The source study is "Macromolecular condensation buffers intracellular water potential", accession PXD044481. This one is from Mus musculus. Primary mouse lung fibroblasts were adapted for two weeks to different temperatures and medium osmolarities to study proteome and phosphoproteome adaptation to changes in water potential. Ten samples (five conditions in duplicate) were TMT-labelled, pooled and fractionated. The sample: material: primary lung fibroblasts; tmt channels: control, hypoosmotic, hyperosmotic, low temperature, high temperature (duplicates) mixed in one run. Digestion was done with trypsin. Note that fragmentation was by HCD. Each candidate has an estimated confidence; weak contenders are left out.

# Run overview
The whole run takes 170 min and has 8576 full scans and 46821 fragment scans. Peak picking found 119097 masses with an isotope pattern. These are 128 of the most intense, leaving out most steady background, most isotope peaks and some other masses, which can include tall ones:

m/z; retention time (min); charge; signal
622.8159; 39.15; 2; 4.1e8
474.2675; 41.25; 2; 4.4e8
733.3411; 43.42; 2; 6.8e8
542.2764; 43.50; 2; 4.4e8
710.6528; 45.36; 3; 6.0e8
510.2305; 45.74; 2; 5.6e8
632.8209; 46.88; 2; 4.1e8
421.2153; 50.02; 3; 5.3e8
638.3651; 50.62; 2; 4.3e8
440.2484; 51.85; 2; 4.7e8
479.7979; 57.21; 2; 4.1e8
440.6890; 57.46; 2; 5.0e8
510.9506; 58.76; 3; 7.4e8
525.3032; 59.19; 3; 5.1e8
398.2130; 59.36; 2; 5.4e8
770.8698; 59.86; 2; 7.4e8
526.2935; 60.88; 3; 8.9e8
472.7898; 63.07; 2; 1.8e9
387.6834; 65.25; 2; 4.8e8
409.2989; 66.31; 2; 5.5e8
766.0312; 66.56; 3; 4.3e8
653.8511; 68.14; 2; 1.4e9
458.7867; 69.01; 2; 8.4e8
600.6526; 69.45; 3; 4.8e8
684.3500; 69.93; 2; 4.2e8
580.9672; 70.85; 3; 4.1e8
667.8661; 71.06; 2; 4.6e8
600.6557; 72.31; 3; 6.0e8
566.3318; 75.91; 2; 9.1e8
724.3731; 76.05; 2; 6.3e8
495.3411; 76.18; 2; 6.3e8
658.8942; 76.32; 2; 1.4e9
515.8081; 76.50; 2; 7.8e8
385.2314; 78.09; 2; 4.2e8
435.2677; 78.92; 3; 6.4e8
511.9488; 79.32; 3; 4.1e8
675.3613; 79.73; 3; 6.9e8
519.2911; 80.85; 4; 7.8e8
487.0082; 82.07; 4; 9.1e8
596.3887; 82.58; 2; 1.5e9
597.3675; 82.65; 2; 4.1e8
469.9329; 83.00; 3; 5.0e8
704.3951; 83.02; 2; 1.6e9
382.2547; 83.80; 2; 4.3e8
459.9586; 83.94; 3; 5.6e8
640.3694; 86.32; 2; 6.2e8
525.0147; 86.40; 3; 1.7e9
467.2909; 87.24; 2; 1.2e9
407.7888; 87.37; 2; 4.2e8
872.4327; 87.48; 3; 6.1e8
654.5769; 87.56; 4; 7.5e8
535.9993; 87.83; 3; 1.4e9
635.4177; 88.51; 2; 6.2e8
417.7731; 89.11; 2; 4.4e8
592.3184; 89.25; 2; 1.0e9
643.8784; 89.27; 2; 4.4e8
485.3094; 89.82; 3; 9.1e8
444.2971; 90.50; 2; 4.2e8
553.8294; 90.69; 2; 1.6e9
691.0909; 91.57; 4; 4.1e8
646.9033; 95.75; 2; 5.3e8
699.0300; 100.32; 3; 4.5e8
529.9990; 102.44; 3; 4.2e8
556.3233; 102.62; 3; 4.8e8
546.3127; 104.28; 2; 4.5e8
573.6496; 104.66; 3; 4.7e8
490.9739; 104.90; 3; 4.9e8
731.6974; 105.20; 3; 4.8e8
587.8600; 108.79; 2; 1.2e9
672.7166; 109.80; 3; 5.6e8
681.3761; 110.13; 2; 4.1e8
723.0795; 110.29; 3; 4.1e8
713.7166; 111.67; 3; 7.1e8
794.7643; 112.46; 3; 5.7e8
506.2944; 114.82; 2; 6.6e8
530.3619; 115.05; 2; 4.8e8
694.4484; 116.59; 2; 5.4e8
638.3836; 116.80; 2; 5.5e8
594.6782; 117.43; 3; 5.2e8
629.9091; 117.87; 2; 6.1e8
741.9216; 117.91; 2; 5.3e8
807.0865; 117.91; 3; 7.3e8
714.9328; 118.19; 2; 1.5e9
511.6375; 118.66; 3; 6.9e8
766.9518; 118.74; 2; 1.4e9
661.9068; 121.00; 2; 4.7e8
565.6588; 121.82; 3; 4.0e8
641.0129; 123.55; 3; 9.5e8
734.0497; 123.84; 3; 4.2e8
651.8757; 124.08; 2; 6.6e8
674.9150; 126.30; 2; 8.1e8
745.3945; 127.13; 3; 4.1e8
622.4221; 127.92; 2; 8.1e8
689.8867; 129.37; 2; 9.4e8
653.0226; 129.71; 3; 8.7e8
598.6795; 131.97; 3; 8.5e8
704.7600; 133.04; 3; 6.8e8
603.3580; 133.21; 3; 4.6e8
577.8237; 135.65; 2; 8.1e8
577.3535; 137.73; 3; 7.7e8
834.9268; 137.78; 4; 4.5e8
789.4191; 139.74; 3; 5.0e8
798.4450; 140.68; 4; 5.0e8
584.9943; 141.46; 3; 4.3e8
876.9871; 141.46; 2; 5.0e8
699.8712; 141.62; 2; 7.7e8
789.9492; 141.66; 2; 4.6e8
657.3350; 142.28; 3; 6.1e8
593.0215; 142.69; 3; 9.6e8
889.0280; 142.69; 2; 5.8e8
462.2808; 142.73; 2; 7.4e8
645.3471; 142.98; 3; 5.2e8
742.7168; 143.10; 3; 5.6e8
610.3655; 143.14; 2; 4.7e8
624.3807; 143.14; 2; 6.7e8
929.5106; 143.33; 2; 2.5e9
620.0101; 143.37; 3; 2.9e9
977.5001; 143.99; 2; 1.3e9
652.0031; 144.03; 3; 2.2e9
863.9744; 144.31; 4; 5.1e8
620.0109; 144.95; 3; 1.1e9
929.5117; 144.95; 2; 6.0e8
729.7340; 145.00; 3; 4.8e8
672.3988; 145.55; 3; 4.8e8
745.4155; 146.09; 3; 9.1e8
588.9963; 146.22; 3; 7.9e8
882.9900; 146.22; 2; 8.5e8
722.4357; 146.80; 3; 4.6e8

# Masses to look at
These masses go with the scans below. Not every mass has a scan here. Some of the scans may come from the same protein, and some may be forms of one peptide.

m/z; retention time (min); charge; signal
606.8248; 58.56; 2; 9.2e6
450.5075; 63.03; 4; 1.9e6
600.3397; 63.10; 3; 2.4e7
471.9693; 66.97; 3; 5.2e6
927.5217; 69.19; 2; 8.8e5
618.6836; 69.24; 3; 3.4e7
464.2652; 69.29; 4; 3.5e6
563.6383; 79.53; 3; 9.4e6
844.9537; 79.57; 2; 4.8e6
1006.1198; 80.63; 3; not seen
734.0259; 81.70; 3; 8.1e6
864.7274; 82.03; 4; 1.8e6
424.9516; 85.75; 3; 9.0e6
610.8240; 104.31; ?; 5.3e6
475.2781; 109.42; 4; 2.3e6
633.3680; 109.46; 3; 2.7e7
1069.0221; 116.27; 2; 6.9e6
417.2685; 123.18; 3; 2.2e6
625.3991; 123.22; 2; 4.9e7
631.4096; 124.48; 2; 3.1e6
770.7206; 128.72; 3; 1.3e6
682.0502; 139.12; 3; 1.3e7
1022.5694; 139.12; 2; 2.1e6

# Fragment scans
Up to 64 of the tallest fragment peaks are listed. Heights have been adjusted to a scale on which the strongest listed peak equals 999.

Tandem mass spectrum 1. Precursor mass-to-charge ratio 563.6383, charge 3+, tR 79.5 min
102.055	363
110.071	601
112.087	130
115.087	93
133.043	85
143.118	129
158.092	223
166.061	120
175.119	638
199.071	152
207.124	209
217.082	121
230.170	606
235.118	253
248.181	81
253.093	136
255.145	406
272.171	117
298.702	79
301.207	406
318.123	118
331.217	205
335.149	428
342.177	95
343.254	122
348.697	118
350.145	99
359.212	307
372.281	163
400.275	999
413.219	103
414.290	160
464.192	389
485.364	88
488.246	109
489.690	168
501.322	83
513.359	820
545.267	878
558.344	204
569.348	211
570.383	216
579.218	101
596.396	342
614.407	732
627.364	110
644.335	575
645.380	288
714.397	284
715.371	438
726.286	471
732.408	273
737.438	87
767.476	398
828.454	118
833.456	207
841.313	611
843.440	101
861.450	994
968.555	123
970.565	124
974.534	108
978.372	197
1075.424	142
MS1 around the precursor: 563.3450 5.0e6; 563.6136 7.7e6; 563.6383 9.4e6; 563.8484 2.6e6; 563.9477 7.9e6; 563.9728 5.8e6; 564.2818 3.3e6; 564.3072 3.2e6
Ions assigned:
* 175.12 = y1
* 272.17 = y2
* 488.25 = y4
* 545.27 = y5
* 644.34 = y6
* 715.37 = y7
* 828.45 = y8
* 343.25 = b1
* 414.29 = b2
* 501.32 = b3
* 558.34 = b4
* 645.38 = b5
* 732.41 = b6
* 861.45 = b7
* 974.53 = b8
* 158.09 = y1-NH3
* 255.15 = y2-NH3
* 342.18 = y3-NH3
* 627.36 = b5-H2O
* 714.40 = b6-H2O
* 843.44 = b7-H2O
* 833.46 = a7
* 102.06 = immonium E
* 112.09 = immonium R-NH3
* 230.17 = intact tag
Candidate sequences: {"[TMT6plex]-LASGSSELAVGESPR": 0.99}
From: Sorting nexin 7 (Snx7, F8WI30)
Likely also present: [TMT6plex]-AVITPHDFDEC[Carbamidomethyl]R (3+), giving y2 335.15, b2 400.28, y3 464.19, b3 513.36, y4 579.22, b4 614.41, y5 726.29, y6 841.31, y7 978.37, y8 1075.42

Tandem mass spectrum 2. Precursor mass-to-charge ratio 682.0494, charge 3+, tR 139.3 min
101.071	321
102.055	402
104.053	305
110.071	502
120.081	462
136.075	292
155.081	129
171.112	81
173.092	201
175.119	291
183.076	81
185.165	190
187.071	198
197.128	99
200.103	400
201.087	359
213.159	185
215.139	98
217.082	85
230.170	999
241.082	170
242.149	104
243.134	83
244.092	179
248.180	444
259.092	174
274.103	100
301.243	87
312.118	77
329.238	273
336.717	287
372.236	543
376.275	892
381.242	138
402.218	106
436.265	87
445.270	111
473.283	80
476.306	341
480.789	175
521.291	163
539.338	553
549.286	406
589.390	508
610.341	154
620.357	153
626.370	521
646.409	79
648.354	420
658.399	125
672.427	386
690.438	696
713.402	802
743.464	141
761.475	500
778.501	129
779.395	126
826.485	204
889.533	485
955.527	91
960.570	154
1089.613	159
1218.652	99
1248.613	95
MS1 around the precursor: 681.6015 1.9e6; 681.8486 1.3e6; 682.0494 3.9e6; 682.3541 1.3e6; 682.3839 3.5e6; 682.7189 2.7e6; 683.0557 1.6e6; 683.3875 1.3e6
Ions assigned:
* 376.28 = y1
* 539.34 = y2
* 626.37 = y3
* 713.40 = y4
* 826.49 = y5
* 955.53 = y6
* 329.24 = b1
* 476.31 = b2
* 589.39 = b3
* 690.44 = b4
* 761.48 = b5
* 889.53 = b6
* 960.57 = b7
* 1089.61 = b8
* 1218.65 = b9
* 672.43 = b4-H2O
* 743.46 = b5-H2O
* 301.24 = a1
* 155.08 = internal-TA-H2O
* 173.09 = internal-TA
* 183.08 = internal-AE-H2O
* 197.13 = internal-LT-H2O
* 200.10 = internal-AQ
* 201.09 = internal-AE
* 215.14 = internal-LT
* 241.08 = internal-EE-H2O
* 243.13 = internal-EL
* 259.09 = internal-EE
* 101.07 = immonium Q
* 102.06 = immonium E
* 120.08 = immonium F
* 136.08 = immonium Y
* 230.17 = intact tag
Candidate sequences: {"[TMT6plex]-VFLTAQAEELSSYK[TMT6plex]": 0.99}
From: Sorting nexin 7 (Snx7, F8WI30)

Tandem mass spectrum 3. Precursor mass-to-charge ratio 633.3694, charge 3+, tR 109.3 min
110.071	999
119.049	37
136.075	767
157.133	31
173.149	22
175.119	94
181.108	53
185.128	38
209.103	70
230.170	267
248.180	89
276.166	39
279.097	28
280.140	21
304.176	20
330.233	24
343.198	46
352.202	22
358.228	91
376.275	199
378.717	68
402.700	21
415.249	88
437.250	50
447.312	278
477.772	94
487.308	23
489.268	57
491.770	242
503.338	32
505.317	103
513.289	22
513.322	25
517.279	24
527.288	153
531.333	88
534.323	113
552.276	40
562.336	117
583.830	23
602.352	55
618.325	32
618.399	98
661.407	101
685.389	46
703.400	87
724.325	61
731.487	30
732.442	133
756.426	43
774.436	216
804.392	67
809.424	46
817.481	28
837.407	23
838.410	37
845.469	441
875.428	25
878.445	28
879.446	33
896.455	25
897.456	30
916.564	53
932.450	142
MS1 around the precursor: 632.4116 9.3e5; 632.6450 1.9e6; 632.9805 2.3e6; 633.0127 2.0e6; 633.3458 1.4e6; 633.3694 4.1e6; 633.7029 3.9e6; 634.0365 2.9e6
Ions assigned:
* 376.28 = y1
* 447.31 = y2
* 562.34 = y3
* 661.41 = y4
* 732.44 = y5
* 916.56 = y7
* 358.23 = b1
* 489.27 = b2
* 602.35 = b3
* 703.40 = b4
* 774.44 = b5
* 845.47 = b6
* 491.77 = b7 2+
* 527.29 = b8 2+
* 583.83 = b9 2+
* 685.39 = b4-H2O
* 756.43 = b5-H2O
* 330.23 = a1
* 817.48 = a6
* 157.13 = internal-AL-CO
* 181.11 = internal-AH-CO
* 185.13 = internal-AL
* 209.10 = internal-AH
* 280.14 = internal-AAH
* 110.07 = immonium H
* 230.17 = intact tag
Candidate sequences: {"[TMT6plex]-QMLTAAHALAVDAK[TMT6plex]": 0.99}
From: Focal adhesion kinase 1 (Ptk2, P34152)
Likely also present: [TMT6plex]-ESATADAGYAILEK[TMT6plex] (3+), giving y2 505.32, b3 517.28, b4 618.33, y3 618.40, y4 731.49, b6 804.39, b7 875.43, b8 932.45

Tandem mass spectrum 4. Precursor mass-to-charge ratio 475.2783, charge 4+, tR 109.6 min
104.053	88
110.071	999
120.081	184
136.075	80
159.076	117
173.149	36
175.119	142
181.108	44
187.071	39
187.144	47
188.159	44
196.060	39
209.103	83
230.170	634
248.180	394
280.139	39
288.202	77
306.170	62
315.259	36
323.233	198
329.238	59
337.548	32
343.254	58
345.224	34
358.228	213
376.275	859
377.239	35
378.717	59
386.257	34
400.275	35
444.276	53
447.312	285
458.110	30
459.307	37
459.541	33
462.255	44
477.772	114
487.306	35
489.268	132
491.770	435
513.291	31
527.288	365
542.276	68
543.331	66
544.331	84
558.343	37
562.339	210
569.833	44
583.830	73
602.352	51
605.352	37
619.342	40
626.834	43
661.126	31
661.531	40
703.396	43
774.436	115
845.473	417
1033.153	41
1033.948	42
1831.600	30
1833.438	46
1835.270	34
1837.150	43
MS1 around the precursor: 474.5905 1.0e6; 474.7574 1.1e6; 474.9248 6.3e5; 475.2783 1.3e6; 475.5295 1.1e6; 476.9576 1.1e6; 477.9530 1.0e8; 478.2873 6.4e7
The same neutral mass as scan 3, at another charge and at about the same time. The peaks in common include that scan's b5, b6, b7 2+, b8 2+, b9 2+, y1, y2 and y3.
Ions assigned:
* 376.28 = y1
* 447.31 = y2
* 562.34 = y3
* 358.23 = b1
* 489.27 = b2
* 602.35 = b3
* 703.40 = b4
* 774.44 = b5
* 845.47 = b6
* 491.77 = b7 2+
* 527.29 = b8 2+
* 583.83 = b9 2+
* 544.33 = y3-H2O
* 159.08 = internal-DA-CO
* 181.11 = internal-AH-CO
* 187.07 = internal-DA
* 209.10 = internal-AH
* 280.14 = internal-AAH
* 104.05 = immonium M
* 110.07 = immonium H
* 230.17 = intact tag
Candidate sequences: {"[TMT6plex]-QMLTAAHALAVDAK[TMT6plex]": 0.99}
From: Focal adhesion kinase 1 (Ptk2, P34152)

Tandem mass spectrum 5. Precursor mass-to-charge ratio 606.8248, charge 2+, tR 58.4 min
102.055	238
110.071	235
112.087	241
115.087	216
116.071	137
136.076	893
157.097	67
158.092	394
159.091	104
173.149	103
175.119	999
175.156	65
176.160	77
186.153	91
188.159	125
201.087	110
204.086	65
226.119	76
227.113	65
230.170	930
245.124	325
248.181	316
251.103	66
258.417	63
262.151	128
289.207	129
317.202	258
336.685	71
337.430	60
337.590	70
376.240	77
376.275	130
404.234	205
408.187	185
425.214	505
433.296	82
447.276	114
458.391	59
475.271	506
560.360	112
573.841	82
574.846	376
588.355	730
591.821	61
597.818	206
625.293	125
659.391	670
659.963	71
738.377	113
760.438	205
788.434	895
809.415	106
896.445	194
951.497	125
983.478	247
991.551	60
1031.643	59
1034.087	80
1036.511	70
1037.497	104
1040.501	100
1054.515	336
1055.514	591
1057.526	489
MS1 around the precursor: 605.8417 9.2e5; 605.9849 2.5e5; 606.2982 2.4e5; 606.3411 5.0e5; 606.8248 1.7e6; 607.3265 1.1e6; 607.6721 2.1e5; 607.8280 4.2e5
Ions assigned:
* 175.12 = y1
* 262.15 = y2
* 425.21 = y3
* 625.29 = y5
* 738.38 = y6
* 809.42 = y7
* 896.45 = y8
* 317.20 = b1
* 404.23 = b2
* 475.27 = b3
* 588.36 = b4
* 659.39 = b5
* 788.43 = b6
* 951.50 = b7
* 158.09 = y1-NH3
* 245.12 = y2-NH3
* 408.19 = y3-NH3
* 289.21 = a1
* 376.24 = a2
* 447.28 = a3
* 560.36 = a4
* 760.44 = a6
* 597.82 = p-H2O 2+
* 201.09 = internal-AE
* 251.10 = internal-YS
* 102.06 = immonium E
* 112.09 = immonium R-NH3
* 136.08 = immonium Y
* 230.17 = intact tag
Candidate sequences: {"[TMT6plex]-SSALAEYSR": 0.99}
From: Nonsense-mediated mRNA decay factor SMG9 (Smg9, Q9DB90)

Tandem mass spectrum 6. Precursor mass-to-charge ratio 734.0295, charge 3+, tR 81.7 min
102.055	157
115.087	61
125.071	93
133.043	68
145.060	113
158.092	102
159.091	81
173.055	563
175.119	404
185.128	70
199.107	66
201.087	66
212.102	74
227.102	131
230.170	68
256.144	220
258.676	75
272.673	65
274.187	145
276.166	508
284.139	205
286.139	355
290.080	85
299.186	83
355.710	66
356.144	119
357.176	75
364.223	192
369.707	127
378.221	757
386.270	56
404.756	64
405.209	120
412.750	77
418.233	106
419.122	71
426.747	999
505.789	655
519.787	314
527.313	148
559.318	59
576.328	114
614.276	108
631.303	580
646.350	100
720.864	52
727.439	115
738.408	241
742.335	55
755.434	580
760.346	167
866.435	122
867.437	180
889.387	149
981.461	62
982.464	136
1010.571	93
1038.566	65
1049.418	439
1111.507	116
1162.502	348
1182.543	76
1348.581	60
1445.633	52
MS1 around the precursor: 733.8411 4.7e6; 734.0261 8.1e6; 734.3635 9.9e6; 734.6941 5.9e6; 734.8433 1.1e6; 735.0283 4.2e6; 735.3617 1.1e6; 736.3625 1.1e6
Ions assigned:
* 175.12 = y1
* 276.17 = y2
* 405.21 = y3
* 631.30 = y5
* 760.35 = y6
* 889.39 = y7
* 1049.42 = y8
* 1162.50 = y9
* 1348.58 = y10
* 1445.63 = y11
* 386.27 = b1
* 272.67 = b3 2+
* 755.43 = b5
* 378.22 = b5 2+
* 426.75 = b6 2+
* 1038.57 = b7
* 519.79 = b7 2+
* 576.33 = b8 2+
* 720.86 = b10 2+
* 158.09 = y1-NH3
* 614.28 = y5-NH3
* 742.34 = y6-H2O
* 527.31 = b3-NH3
* 738.41 = b5-NH3
* 369.71 = b5-NH3 2+
* 418.23 = b6-NH3 2+
* 727.44 = a5
* 1010.57 = a7
* 199.11 = internal-TP
* 212.10 = internal-PN
* 227.10 = internal-EP
* 256.14 = internal-PW-CO
* 284.14 = internal-PW
* 290.08 = internal-C[Carbamidomethyl]E
* 356.14 = internal-EEP
* 419.12 = internal-C[Carbamidomethyl]EE
* 102.06 = immonium E
* 133.04 = immonium C(cam)
* 159.09 = immonium W
* 230.17 = intact tag
Candidate sequences: {"[TMT6plex]-RGTPNPWLC[Carbamidomethyl]EEPEETR": 0.99}
From: Syntaxin-8 (Stx8, O88983)

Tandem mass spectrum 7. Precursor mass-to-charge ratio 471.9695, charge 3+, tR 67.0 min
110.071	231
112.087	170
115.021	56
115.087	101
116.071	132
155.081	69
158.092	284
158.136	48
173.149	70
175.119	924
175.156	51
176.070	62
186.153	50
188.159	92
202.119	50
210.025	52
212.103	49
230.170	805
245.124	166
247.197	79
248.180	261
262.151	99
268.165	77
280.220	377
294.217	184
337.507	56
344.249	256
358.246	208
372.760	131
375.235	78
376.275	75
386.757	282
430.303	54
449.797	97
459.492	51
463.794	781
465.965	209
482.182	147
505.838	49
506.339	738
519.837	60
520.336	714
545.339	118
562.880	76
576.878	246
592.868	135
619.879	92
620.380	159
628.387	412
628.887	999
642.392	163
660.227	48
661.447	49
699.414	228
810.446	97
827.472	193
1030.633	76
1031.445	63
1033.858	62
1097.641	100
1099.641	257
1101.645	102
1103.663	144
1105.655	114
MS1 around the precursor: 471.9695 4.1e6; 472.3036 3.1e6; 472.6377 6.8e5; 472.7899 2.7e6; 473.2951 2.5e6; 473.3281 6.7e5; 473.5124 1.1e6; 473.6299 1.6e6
Ions assigned:
* 175.12 = y1
* 262.15 = y2
* 375.24 = y3
* 545.34 = y5
* 642.39 = y6
* 699.41 = y7
* 827.47 = y8
* 294.22 = b1 2+
* 358.25 = b2 2+
* 386.76 = b3 2+
* 463.79 = b5 2+
* 520.34 = b6 2+
* 576.88 = b7 2+
* 158.09 = y1-NH3
* 245.12 = y2-NH3
* 810.45 = y8-NH3
* 465.97 = p-H2O 3+
* 212.10 = internal-GPG
* 268.17 = internal-PGL
* 112.09 = immonium R-NH3
* 230.17 = intact tag
Candidate sequences: {"[TMT6plex]-K[TMT6plex]QGPGLLSR": 0.99}
From: Sorting nexin 7 (Snx7, F8WI30)

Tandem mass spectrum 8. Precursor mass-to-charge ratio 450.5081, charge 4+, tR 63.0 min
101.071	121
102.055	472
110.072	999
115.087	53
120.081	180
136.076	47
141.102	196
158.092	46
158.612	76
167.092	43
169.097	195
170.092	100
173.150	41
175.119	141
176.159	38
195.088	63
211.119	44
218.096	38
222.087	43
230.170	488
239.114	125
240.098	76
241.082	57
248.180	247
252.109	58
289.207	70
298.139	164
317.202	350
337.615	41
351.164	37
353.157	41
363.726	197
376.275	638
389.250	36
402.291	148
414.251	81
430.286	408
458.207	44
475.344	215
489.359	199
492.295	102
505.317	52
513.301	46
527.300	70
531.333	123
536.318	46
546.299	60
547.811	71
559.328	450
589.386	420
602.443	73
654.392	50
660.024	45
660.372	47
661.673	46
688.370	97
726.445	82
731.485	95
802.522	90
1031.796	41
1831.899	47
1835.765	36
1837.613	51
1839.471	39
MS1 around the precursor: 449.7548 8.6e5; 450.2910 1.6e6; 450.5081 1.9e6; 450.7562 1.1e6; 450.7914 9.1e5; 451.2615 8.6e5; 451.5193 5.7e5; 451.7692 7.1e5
Ions assigned:
* 376.28 = y1
* 475.34 = y2
* 589.39 = y3
* 726.45 = y4
* 363.73 = y4 2+
* 414.25 = y5 2+
* 492.30 = y7 2+
* 317.20 = b1
* 430.29 = b2
* 559.33 = b3
* 688.37 = b4
* 547.81 = y8-NH3 2+
* 289.21 = a1
* 402.29 = a2
* 531.33 = a3
* 660.37 = a4
* 211.12 = internal-TH-CO
* 239.11 = internal-TH
* 252.11 = internal-HN
* 353.16 = internal-THN
* 101.07 = immonium Q
* 102.06 = immonium E
* 110.07 = immonium H
* 230.17 = intact tag
Candidate sequences: {"[TMT6plex]-SLEEQGVTHNVK[TMT6plex]": 0.99}
From: NEDD8 ultimate buster 1 (Nub1, P54729)

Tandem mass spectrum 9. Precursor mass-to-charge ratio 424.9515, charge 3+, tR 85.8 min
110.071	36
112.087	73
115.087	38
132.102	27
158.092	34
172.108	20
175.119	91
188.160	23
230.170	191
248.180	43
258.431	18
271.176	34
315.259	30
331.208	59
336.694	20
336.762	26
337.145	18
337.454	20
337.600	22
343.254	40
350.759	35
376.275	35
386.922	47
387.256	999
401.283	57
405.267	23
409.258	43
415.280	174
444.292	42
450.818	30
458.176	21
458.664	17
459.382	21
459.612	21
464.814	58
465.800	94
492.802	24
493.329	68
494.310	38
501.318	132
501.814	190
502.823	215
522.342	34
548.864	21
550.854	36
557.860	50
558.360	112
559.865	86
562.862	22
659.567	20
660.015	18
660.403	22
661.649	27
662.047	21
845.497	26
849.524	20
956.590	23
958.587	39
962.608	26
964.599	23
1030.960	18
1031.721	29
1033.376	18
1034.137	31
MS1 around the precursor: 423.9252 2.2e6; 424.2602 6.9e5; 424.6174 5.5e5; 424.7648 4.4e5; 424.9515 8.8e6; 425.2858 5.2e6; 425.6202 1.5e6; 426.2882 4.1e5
Ions assigned:
* 132.10 = y1
* 444.29 = y4
* 465.80 = y6 2+
* 343.25 = b1
* 350.76 = b2 2+
* 415.28 = b3 2+
* 464.81 = b4 2+
* 493.33 = b5 2+
* 271.18 = y2-NH3
* 562.86 = b6-NH3 2+
* 315.26 = a1
* 112.09 = immonium R-NH3
* 230.17 = intact tag
Candidate sequences: {"[TMT6plex]-LK[TMT6plex]EVGRI": 0.90}
From: Electron transfer flavoprotein subunit beta (Etfb, Q9DCW4)

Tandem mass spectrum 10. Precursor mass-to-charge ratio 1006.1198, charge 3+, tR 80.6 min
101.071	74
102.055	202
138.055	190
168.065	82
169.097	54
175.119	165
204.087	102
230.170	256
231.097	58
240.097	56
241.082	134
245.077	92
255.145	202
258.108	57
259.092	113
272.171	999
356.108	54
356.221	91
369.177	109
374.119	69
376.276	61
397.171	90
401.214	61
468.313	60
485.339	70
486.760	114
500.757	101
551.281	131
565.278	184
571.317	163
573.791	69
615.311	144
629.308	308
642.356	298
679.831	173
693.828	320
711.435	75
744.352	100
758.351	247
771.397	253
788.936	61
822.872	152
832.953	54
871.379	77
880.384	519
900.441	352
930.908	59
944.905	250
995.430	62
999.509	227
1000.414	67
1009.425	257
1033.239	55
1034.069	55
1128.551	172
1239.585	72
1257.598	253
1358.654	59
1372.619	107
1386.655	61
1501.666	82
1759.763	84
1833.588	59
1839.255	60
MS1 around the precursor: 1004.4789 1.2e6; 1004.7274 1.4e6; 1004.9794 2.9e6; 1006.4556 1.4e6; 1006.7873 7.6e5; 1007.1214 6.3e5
Ions assigned:
* 175.12 = y1
* 272.17 = y2
* 401.21 = y3
* 571.32 = y5
* 642.36 = y6
* 771.40 = y7
* 900.44 = y8
* 999.51 = y9
* 1128.55 = y10
* 1372.62 = y12
* 1501.67 = y13
* 485.34 = b2
* 711.44 = b4
* 356.22 = b4 2+
* 500.76 = b6 2+
* 565.28 = b7 2+
* 1257.60 = b8
* 629.31 = b8 2+
* 1386.66 = b9
* 693.83 = b9 2+
* 758.35 = b10 2+
* 822.87 = b11 2+
* 1759.76 = b12
* 880.38 = b12 2+
* 944.91 = b13 2+
* 1009.43 = b14 2+
* 255.15 = y2-NH3
* 468.31 = b2-NH3
* 871.38 = b12-H2O 2+
* 1000.41 = b14-H2O 2+
* 1358.65 = a9
* 231.10 = internal-EE-CO
* 240.10 = internal-EQ-H2O
* 241.08 = internal-EE-H2O
* 245.08 = internal-ED
* 258.11 = internal-EQ
* 259.09 = internal-EE
* 356.11 = internal-EED-H2O
* 374.12 = internal-EED
* 101.07 = immonium Q
* 102.06 = immonium E
* 230.17 = intact tag
Candidate sequences: {"[TMT6plex]-VRPEC[Carbamidomethyl]EEQEEEDEEVEEAGLEPR": 0.99}
From: NAC-alpha domain-containing protein 1 (Nacad, Q5SWP3)

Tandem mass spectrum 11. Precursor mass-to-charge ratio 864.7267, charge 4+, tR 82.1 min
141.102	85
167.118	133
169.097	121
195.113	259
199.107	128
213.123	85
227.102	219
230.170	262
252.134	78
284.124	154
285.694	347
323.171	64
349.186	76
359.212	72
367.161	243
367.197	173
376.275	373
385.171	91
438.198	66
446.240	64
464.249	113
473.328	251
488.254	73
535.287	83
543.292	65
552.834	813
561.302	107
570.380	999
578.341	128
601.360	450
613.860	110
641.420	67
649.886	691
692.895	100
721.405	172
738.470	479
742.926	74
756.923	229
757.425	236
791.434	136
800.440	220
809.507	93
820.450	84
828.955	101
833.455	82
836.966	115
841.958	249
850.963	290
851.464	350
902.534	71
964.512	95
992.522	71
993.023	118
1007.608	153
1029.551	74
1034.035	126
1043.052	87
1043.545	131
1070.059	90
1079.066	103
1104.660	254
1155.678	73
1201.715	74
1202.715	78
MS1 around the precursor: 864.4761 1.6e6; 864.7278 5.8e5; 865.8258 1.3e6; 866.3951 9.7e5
Ions assigned:
* 376.28 = y1
* 473.33 = y2
* 570.38 = y3
* 285.69 = y3 2+
* 641.42 = y4
* 738.47 = y5
* 809.51 = y6
* 1007.61 = y8
* 1104.66 = y9
* 552.83 = y9 2+
* 1201.72 = y10
* 601.36 = y10 2+
* 649.89 = y11 2+
* 828.96 = y15 2+
* 359.21 = b1
* 488.25 = b2
* 902.53 = b4
* 1155.68 = b7
* 578.34 = b7 2+
* 613.86 = b8 2+
* 692.90 = b10 2+
* 721.41 = b11 2+
* 756.92 = b12 2+
* 800.44 = b13 2+
* 850.96 = b14 2+
* 992.52 = b17 2+
* 1043.05 = b18 2+
* 820.45 = y15-NH3 2+
* 791.43 = b13-H2O 2+
* 841.96 = b14-H2O 2+
* 1034.04 = b18-H2O 2+
* 1070.06 = b19-NH3 2+
* 141.10 = internal-AP-CO
* 167.12 = internal-PP-CO
* 169.10 = internal-AP
* 195.11 = internal-PP
* 199.11 = internal-TP
* 227.10 = internal-PE
* 284.12 = internal-PEG
* 367.20 = internal-TAPP
* 385.17 = internal-TPEG
* 464.25 = internal-PPPTA
* 535.29 = internal-PPTAPA
* 561.30 = internal-PPPPTA
* 230.17 = intact tag
* 757.43 = b12 2+ M+1
* 851.46 = b14 2+ M+1
* 993.02 = b17 2+ M+1
* 1043.55 = b18 2+ M+1
* 1202.72 = y10 M+1
Candidate sequences: {"[TMT6plex]-EEGK[TMT6plex]GPVAGTGASTPEGTAPPPPTAPAPPK[TMT6plex] as its M+2 isotope": 0.99}
From: Nonsense-mediated mRNA decay factor SMG9 (Smg9, Q9DB90)

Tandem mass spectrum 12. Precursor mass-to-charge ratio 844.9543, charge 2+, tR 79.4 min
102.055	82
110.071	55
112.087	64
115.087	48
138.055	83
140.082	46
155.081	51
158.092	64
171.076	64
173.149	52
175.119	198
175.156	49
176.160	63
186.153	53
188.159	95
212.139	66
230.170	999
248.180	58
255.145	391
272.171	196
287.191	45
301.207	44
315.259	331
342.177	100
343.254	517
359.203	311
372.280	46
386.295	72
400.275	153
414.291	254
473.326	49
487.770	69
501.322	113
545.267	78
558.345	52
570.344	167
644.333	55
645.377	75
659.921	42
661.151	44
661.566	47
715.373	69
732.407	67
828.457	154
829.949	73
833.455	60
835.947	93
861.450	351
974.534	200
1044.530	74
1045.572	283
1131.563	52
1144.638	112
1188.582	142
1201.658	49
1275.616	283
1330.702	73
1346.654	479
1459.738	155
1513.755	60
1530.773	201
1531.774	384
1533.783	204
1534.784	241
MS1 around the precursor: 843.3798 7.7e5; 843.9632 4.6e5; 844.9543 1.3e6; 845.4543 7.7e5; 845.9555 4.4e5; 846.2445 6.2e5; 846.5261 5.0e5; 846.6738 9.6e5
The same neutral mass as scan 1, in a different charge state and at about the same time. Recurring here: that scan's b7, b8, y1, y2, y5, y6, y7 and y8.
Ions assigned:
* 175.12 = y1
* 272.17 = y2
* 359.20 = y3
* 545.27 = y5
* 644.33 = y6
* 715.37 = y7
* 828.46 = y8
* 1044.53 = y10
* 1131.56 = y11
* 1188.58 = y12
* 1275.62 = y13
* 1346.65 = y14
* 343.25 = b1
* 414.29 = b2
* 501.32 = b3
* 558.35 = b4
* 645.38 = b5
* 732.41 = b6
* 861.45 = b7
* 974.53 = b8
* 1045.57 = b9
* 1144.64 = b10
* 1201.66 = b11
* 1330.70 = b12
* 158.09 = y1-NH3
* 255.15 = y2-NH3
* 342.18 = y3-NH3
* 315.26 = a1
* 386.30 = a2
* 473.33 = a3
* 833.46 = a7
* 835.95 = p-H2O 2+
* 102.06 = immonium E
* 112.09 = immonium R-NH3
* 230.17 = intact tag
Candidate sequences: {"[TMT6plex]-LASGSSELAVGESPR": 0.99}
From: Sorting nexin 7 (Snx7, F8WI30)

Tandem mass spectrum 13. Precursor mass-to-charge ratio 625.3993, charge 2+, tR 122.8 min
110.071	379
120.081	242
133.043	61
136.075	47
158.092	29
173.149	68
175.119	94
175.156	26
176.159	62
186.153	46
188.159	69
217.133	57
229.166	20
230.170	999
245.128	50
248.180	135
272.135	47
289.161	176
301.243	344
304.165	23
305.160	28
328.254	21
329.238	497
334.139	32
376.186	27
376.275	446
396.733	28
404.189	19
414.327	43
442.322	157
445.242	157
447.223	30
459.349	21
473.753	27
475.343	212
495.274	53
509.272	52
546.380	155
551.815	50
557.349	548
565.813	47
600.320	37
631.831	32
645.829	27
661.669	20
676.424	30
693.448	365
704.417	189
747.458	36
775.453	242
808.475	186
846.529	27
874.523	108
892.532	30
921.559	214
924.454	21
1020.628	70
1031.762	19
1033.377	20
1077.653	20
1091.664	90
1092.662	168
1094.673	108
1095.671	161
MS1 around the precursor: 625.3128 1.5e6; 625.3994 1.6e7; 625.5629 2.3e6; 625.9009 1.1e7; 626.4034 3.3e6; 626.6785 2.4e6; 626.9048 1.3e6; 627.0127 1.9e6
Ions assigned:
* 376.28 = y1
* 475.34 = y2
* 546.38 = y3
* 693.45 = y4
* 808.48 = y5
* 921.56 = y6
* 329.24 = b1
* 442.32 = b2
* 557.35 = b3
* 704.42 = b4
* 775.45 = b5
* 874.52 = b6
* 676.42 = y4-NH3
* 301.24 = a1
* 414.33 = a2
* 747.46 = a5
* 846.53 = a6
* 334.14 = internal-DFA
* 376.19 = internal-IDF
* 447.22 = internal-IDFA
* 120.08 = immonium F
* 230.17 = intact tag
Candidate sequences: {"[TMT6plex]-VIDFAVK[TMT6plex]": 0.99}
From: Electron transfer flavoprotein subunit beta (Etfb, Q9DCW4)

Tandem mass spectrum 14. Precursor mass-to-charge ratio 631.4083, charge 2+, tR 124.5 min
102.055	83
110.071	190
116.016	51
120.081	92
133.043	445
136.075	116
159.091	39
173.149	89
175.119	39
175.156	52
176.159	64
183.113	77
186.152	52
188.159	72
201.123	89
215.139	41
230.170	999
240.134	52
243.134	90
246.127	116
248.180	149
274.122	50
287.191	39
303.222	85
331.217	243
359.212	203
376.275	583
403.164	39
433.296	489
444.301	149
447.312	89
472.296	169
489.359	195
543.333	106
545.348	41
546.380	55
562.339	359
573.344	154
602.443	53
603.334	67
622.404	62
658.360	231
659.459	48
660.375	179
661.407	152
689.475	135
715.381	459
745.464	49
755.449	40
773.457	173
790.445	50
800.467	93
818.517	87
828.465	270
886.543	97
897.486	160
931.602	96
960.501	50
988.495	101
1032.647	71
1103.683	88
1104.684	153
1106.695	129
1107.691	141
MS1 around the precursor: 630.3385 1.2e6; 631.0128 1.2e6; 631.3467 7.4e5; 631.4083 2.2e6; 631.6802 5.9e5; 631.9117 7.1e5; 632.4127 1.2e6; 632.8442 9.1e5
Ions assigned:
* 376.28 = y1
* 489.36 = y2
* 602.44 = y3
* 689.48 = y4
* 818.52 = y5
* 931.60 = y6
* 331.22 = b1
* 444.30 = b2
* 573.34 = b3
* 660.38 = b4
* 773.46 = b5
* 886.54 = b6
* 755.45 = b5-H2O
* 303.22 = a1
* 545.35 = a3
* 745.46 = a5
* 622.40 = p-H2O 2+
* 102.06 = immonium E
* 230.17 = intact tag
Candidate sequences: {"[TMT6plex]-TLESLLK[TMT6plex]": 0.99}
From: Sphingomyelin phosphodiesterase (Smpd1, Q04519)

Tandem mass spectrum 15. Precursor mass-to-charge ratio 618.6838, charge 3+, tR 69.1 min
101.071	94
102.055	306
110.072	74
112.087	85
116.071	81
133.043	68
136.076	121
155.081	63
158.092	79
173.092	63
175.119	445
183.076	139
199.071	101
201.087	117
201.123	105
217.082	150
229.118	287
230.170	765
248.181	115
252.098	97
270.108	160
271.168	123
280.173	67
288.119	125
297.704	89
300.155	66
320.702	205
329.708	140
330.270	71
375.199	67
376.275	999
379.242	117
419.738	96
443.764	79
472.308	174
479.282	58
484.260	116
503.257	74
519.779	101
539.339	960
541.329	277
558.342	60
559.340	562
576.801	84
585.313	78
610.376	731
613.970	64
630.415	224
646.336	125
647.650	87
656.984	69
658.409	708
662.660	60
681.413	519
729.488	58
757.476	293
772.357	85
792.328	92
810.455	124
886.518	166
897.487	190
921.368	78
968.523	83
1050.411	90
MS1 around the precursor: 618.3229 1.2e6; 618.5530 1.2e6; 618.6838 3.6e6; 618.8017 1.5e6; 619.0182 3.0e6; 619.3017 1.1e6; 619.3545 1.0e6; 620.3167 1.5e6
Ions assigned:
* 376.28 = y1
* 539.34 = y2
* 610.38 = y3
* 681.41 = y4
* 810.46 = y5
* 897.49 = y6
* 968.52 = y7
* 472.31 = b2
* 559.34 = b3
* 280.17 = b3 2+
* 658.41 = b4
* 329.71 = b4 2+
* 757.48 = b5
* 379.24 = b5 2+
* 886.52 = b6
* 443.76 = b6 2+
* 479.28 = b7 2+
* 541.33 = b3-H2O
* 271.17 = b3-H2O 2+
* 320.70 = b4-H2O 2+
* 330.27 = a1
* 630.42 = a4
* 173.09 = internal-EA-CO
* 183.08 = internal-EA-H2O
* 199.07 = internal-SE-H2O
* 201.09 = internal-EA
* 201.12 = internal-VE-CO
* 217.08 = internal-SE
* 229.12 = internal-VE
* 270.11 = internal-EAS-H2O
* 288.12 = internal-EAS
* 300.16 = internal-VEA
* 102.06 = immonium E
* 136.08 = immonium Y
* 230.17 = intact tag
Candidate sequences: {"K[TMT6plex]NSVVEASEAAYK[TMT6plex]": 0.98}
From: 14-3-3 protein eta (Ywhah, P68510)

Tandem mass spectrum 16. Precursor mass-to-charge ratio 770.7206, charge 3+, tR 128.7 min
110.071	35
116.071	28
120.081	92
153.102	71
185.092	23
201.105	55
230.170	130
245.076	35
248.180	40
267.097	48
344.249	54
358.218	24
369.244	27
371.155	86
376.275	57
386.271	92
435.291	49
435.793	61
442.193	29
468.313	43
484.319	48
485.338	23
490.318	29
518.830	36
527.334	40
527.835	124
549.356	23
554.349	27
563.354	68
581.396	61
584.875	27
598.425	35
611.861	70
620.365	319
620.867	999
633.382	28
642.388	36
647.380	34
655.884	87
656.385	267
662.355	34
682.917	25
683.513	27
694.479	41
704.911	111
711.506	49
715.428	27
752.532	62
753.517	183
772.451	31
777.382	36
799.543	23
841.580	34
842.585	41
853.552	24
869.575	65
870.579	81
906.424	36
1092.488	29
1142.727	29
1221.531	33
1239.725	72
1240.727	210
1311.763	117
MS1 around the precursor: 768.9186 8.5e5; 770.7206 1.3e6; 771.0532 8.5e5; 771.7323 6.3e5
Ions assigned:
* 376.28 = y1
* 490.32 = y2
* 715.43 = y4
* 358.22 = y4 2+
* 772.45 = y5
* 662.36 = b4
* 777.38 = b5
* 906.42 = b6
* 1092.49 = b8
* 1221.53 = b9
* 120.08 = immonium F
* 230.17 = intact tag
Candidate sequences: {"[TMT6plex]-GMMIDEADEFVAGPQNK[TMT6plex]": 0.90}
From: Integrator complex subunit 6 (Ints6, Q6PCM2)

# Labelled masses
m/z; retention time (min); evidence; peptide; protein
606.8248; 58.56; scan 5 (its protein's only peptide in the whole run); [TMT6plex]-SSALAEYSR; Smg9 (rests on one peptide)
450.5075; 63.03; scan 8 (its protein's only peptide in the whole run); [TMT6plex]-SLEEQGVTHNVK[TMT6plex]; Nub1 (rests on one peptide)
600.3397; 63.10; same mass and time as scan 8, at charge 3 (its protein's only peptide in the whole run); [TMT6plex]-SLEEQGVTHNVK[TMT6plex]; Nub1 (rests on one peptide)
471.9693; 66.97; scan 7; [TMT6plex]-K[TMT6plex]QGPGLLSR; Snx7
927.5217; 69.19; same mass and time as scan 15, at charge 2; K[TMT6plex]NSVVEASEAAYK[TMT6plex]; Ywhah
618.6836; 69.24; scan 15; K[TMT6plex]NSVVEASEAAYK[TMT6plex]; Ywhah
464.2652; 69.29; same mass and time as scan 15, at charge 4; K[TMT6plex]NSVVEASEAAYK[TMT6plex]; Ywhah
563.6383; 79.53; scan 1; [TMT6plex]-LASGSSELAVGESPR; Snx7
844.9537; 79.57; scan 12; [TMT6plex]-LASGSSELAVGESPR; Snx7
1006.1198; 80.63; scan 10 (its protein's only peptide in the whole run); [TMT6plex]-VRPEC[Carbamidomethyl]EEQEEEDEEVEEAGLEPR; Nacad (rests on one peptide)
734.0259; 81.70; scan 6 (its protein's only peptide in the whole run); [TMT6plex]-RGTPNPWLC[Carbamidomethyl]EEPEETR; Stx8 (rests on one peptide)
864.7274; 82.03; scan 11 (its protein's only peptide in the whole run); [TMT6plex]-EEGK[TMT6plex]GPVAGTGASTPEGTAPPPPTAPAPPK[TMT6plex] as its M+2 isotope; Smg9 (rests on one peptide)
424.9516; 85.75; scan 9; [TMT6plex]-LK[TMT6plex]EVGRI; Etfb
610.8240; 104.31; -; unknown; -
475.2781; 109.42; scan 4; [TMT6plex]-QMLTAAHALAVDAK[TMT6plex]; Ptk2
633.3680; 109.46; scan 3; [TMT6plex]-QMLTAAHALAVDAK[TMT6plex]; Ptk2
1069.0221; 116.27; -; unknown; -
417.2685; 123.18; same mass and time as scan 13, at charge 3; [TMT6plex]-VIDFAVK[TMT6plex]; Etfb
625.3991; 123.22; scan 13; [TMT6plex]-VIDFAVK[TMT6plex]; Etfb
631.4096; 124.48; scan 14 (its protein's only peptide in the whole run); [TMT6plex]-TLESLLK[TMT6plex]; Smpd1 (rests on one peptide)
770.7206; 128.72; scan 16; [TMT6plex]-GMMIDEADEFVAGPQNK[TMT6plex]; Ints6
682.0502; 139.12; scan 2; [TMT6plex]-VFLTAQAEELSSYK[TMT6plex]; Snx7
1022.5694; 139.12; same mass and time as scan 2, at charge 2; [TMT6plex]-VFLTAQAEELSSYK[TMT6plex]; Snx7

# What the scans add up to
- Scans 1, 2, 7 and 12: 3 peptides of Sorting nexin 7 (Snx7, F8WI30). These scans cover residues 6-20 and 200-222 of its 445 residues.
- Scans 5 and 11: 2 peptides of Nonsense-mediated mRNA decay factor SMG9 (Smg9, Q9DB90). These scans cover residues 105-134 and 509-517 of its 520 residues.
- Scans 9 and 13: 2 peptides of Electron transfer flavoprotein subunit beta (Etfb, Q9DCW4). These scans cover residues 13-19 and 249-255 of its 255 residues.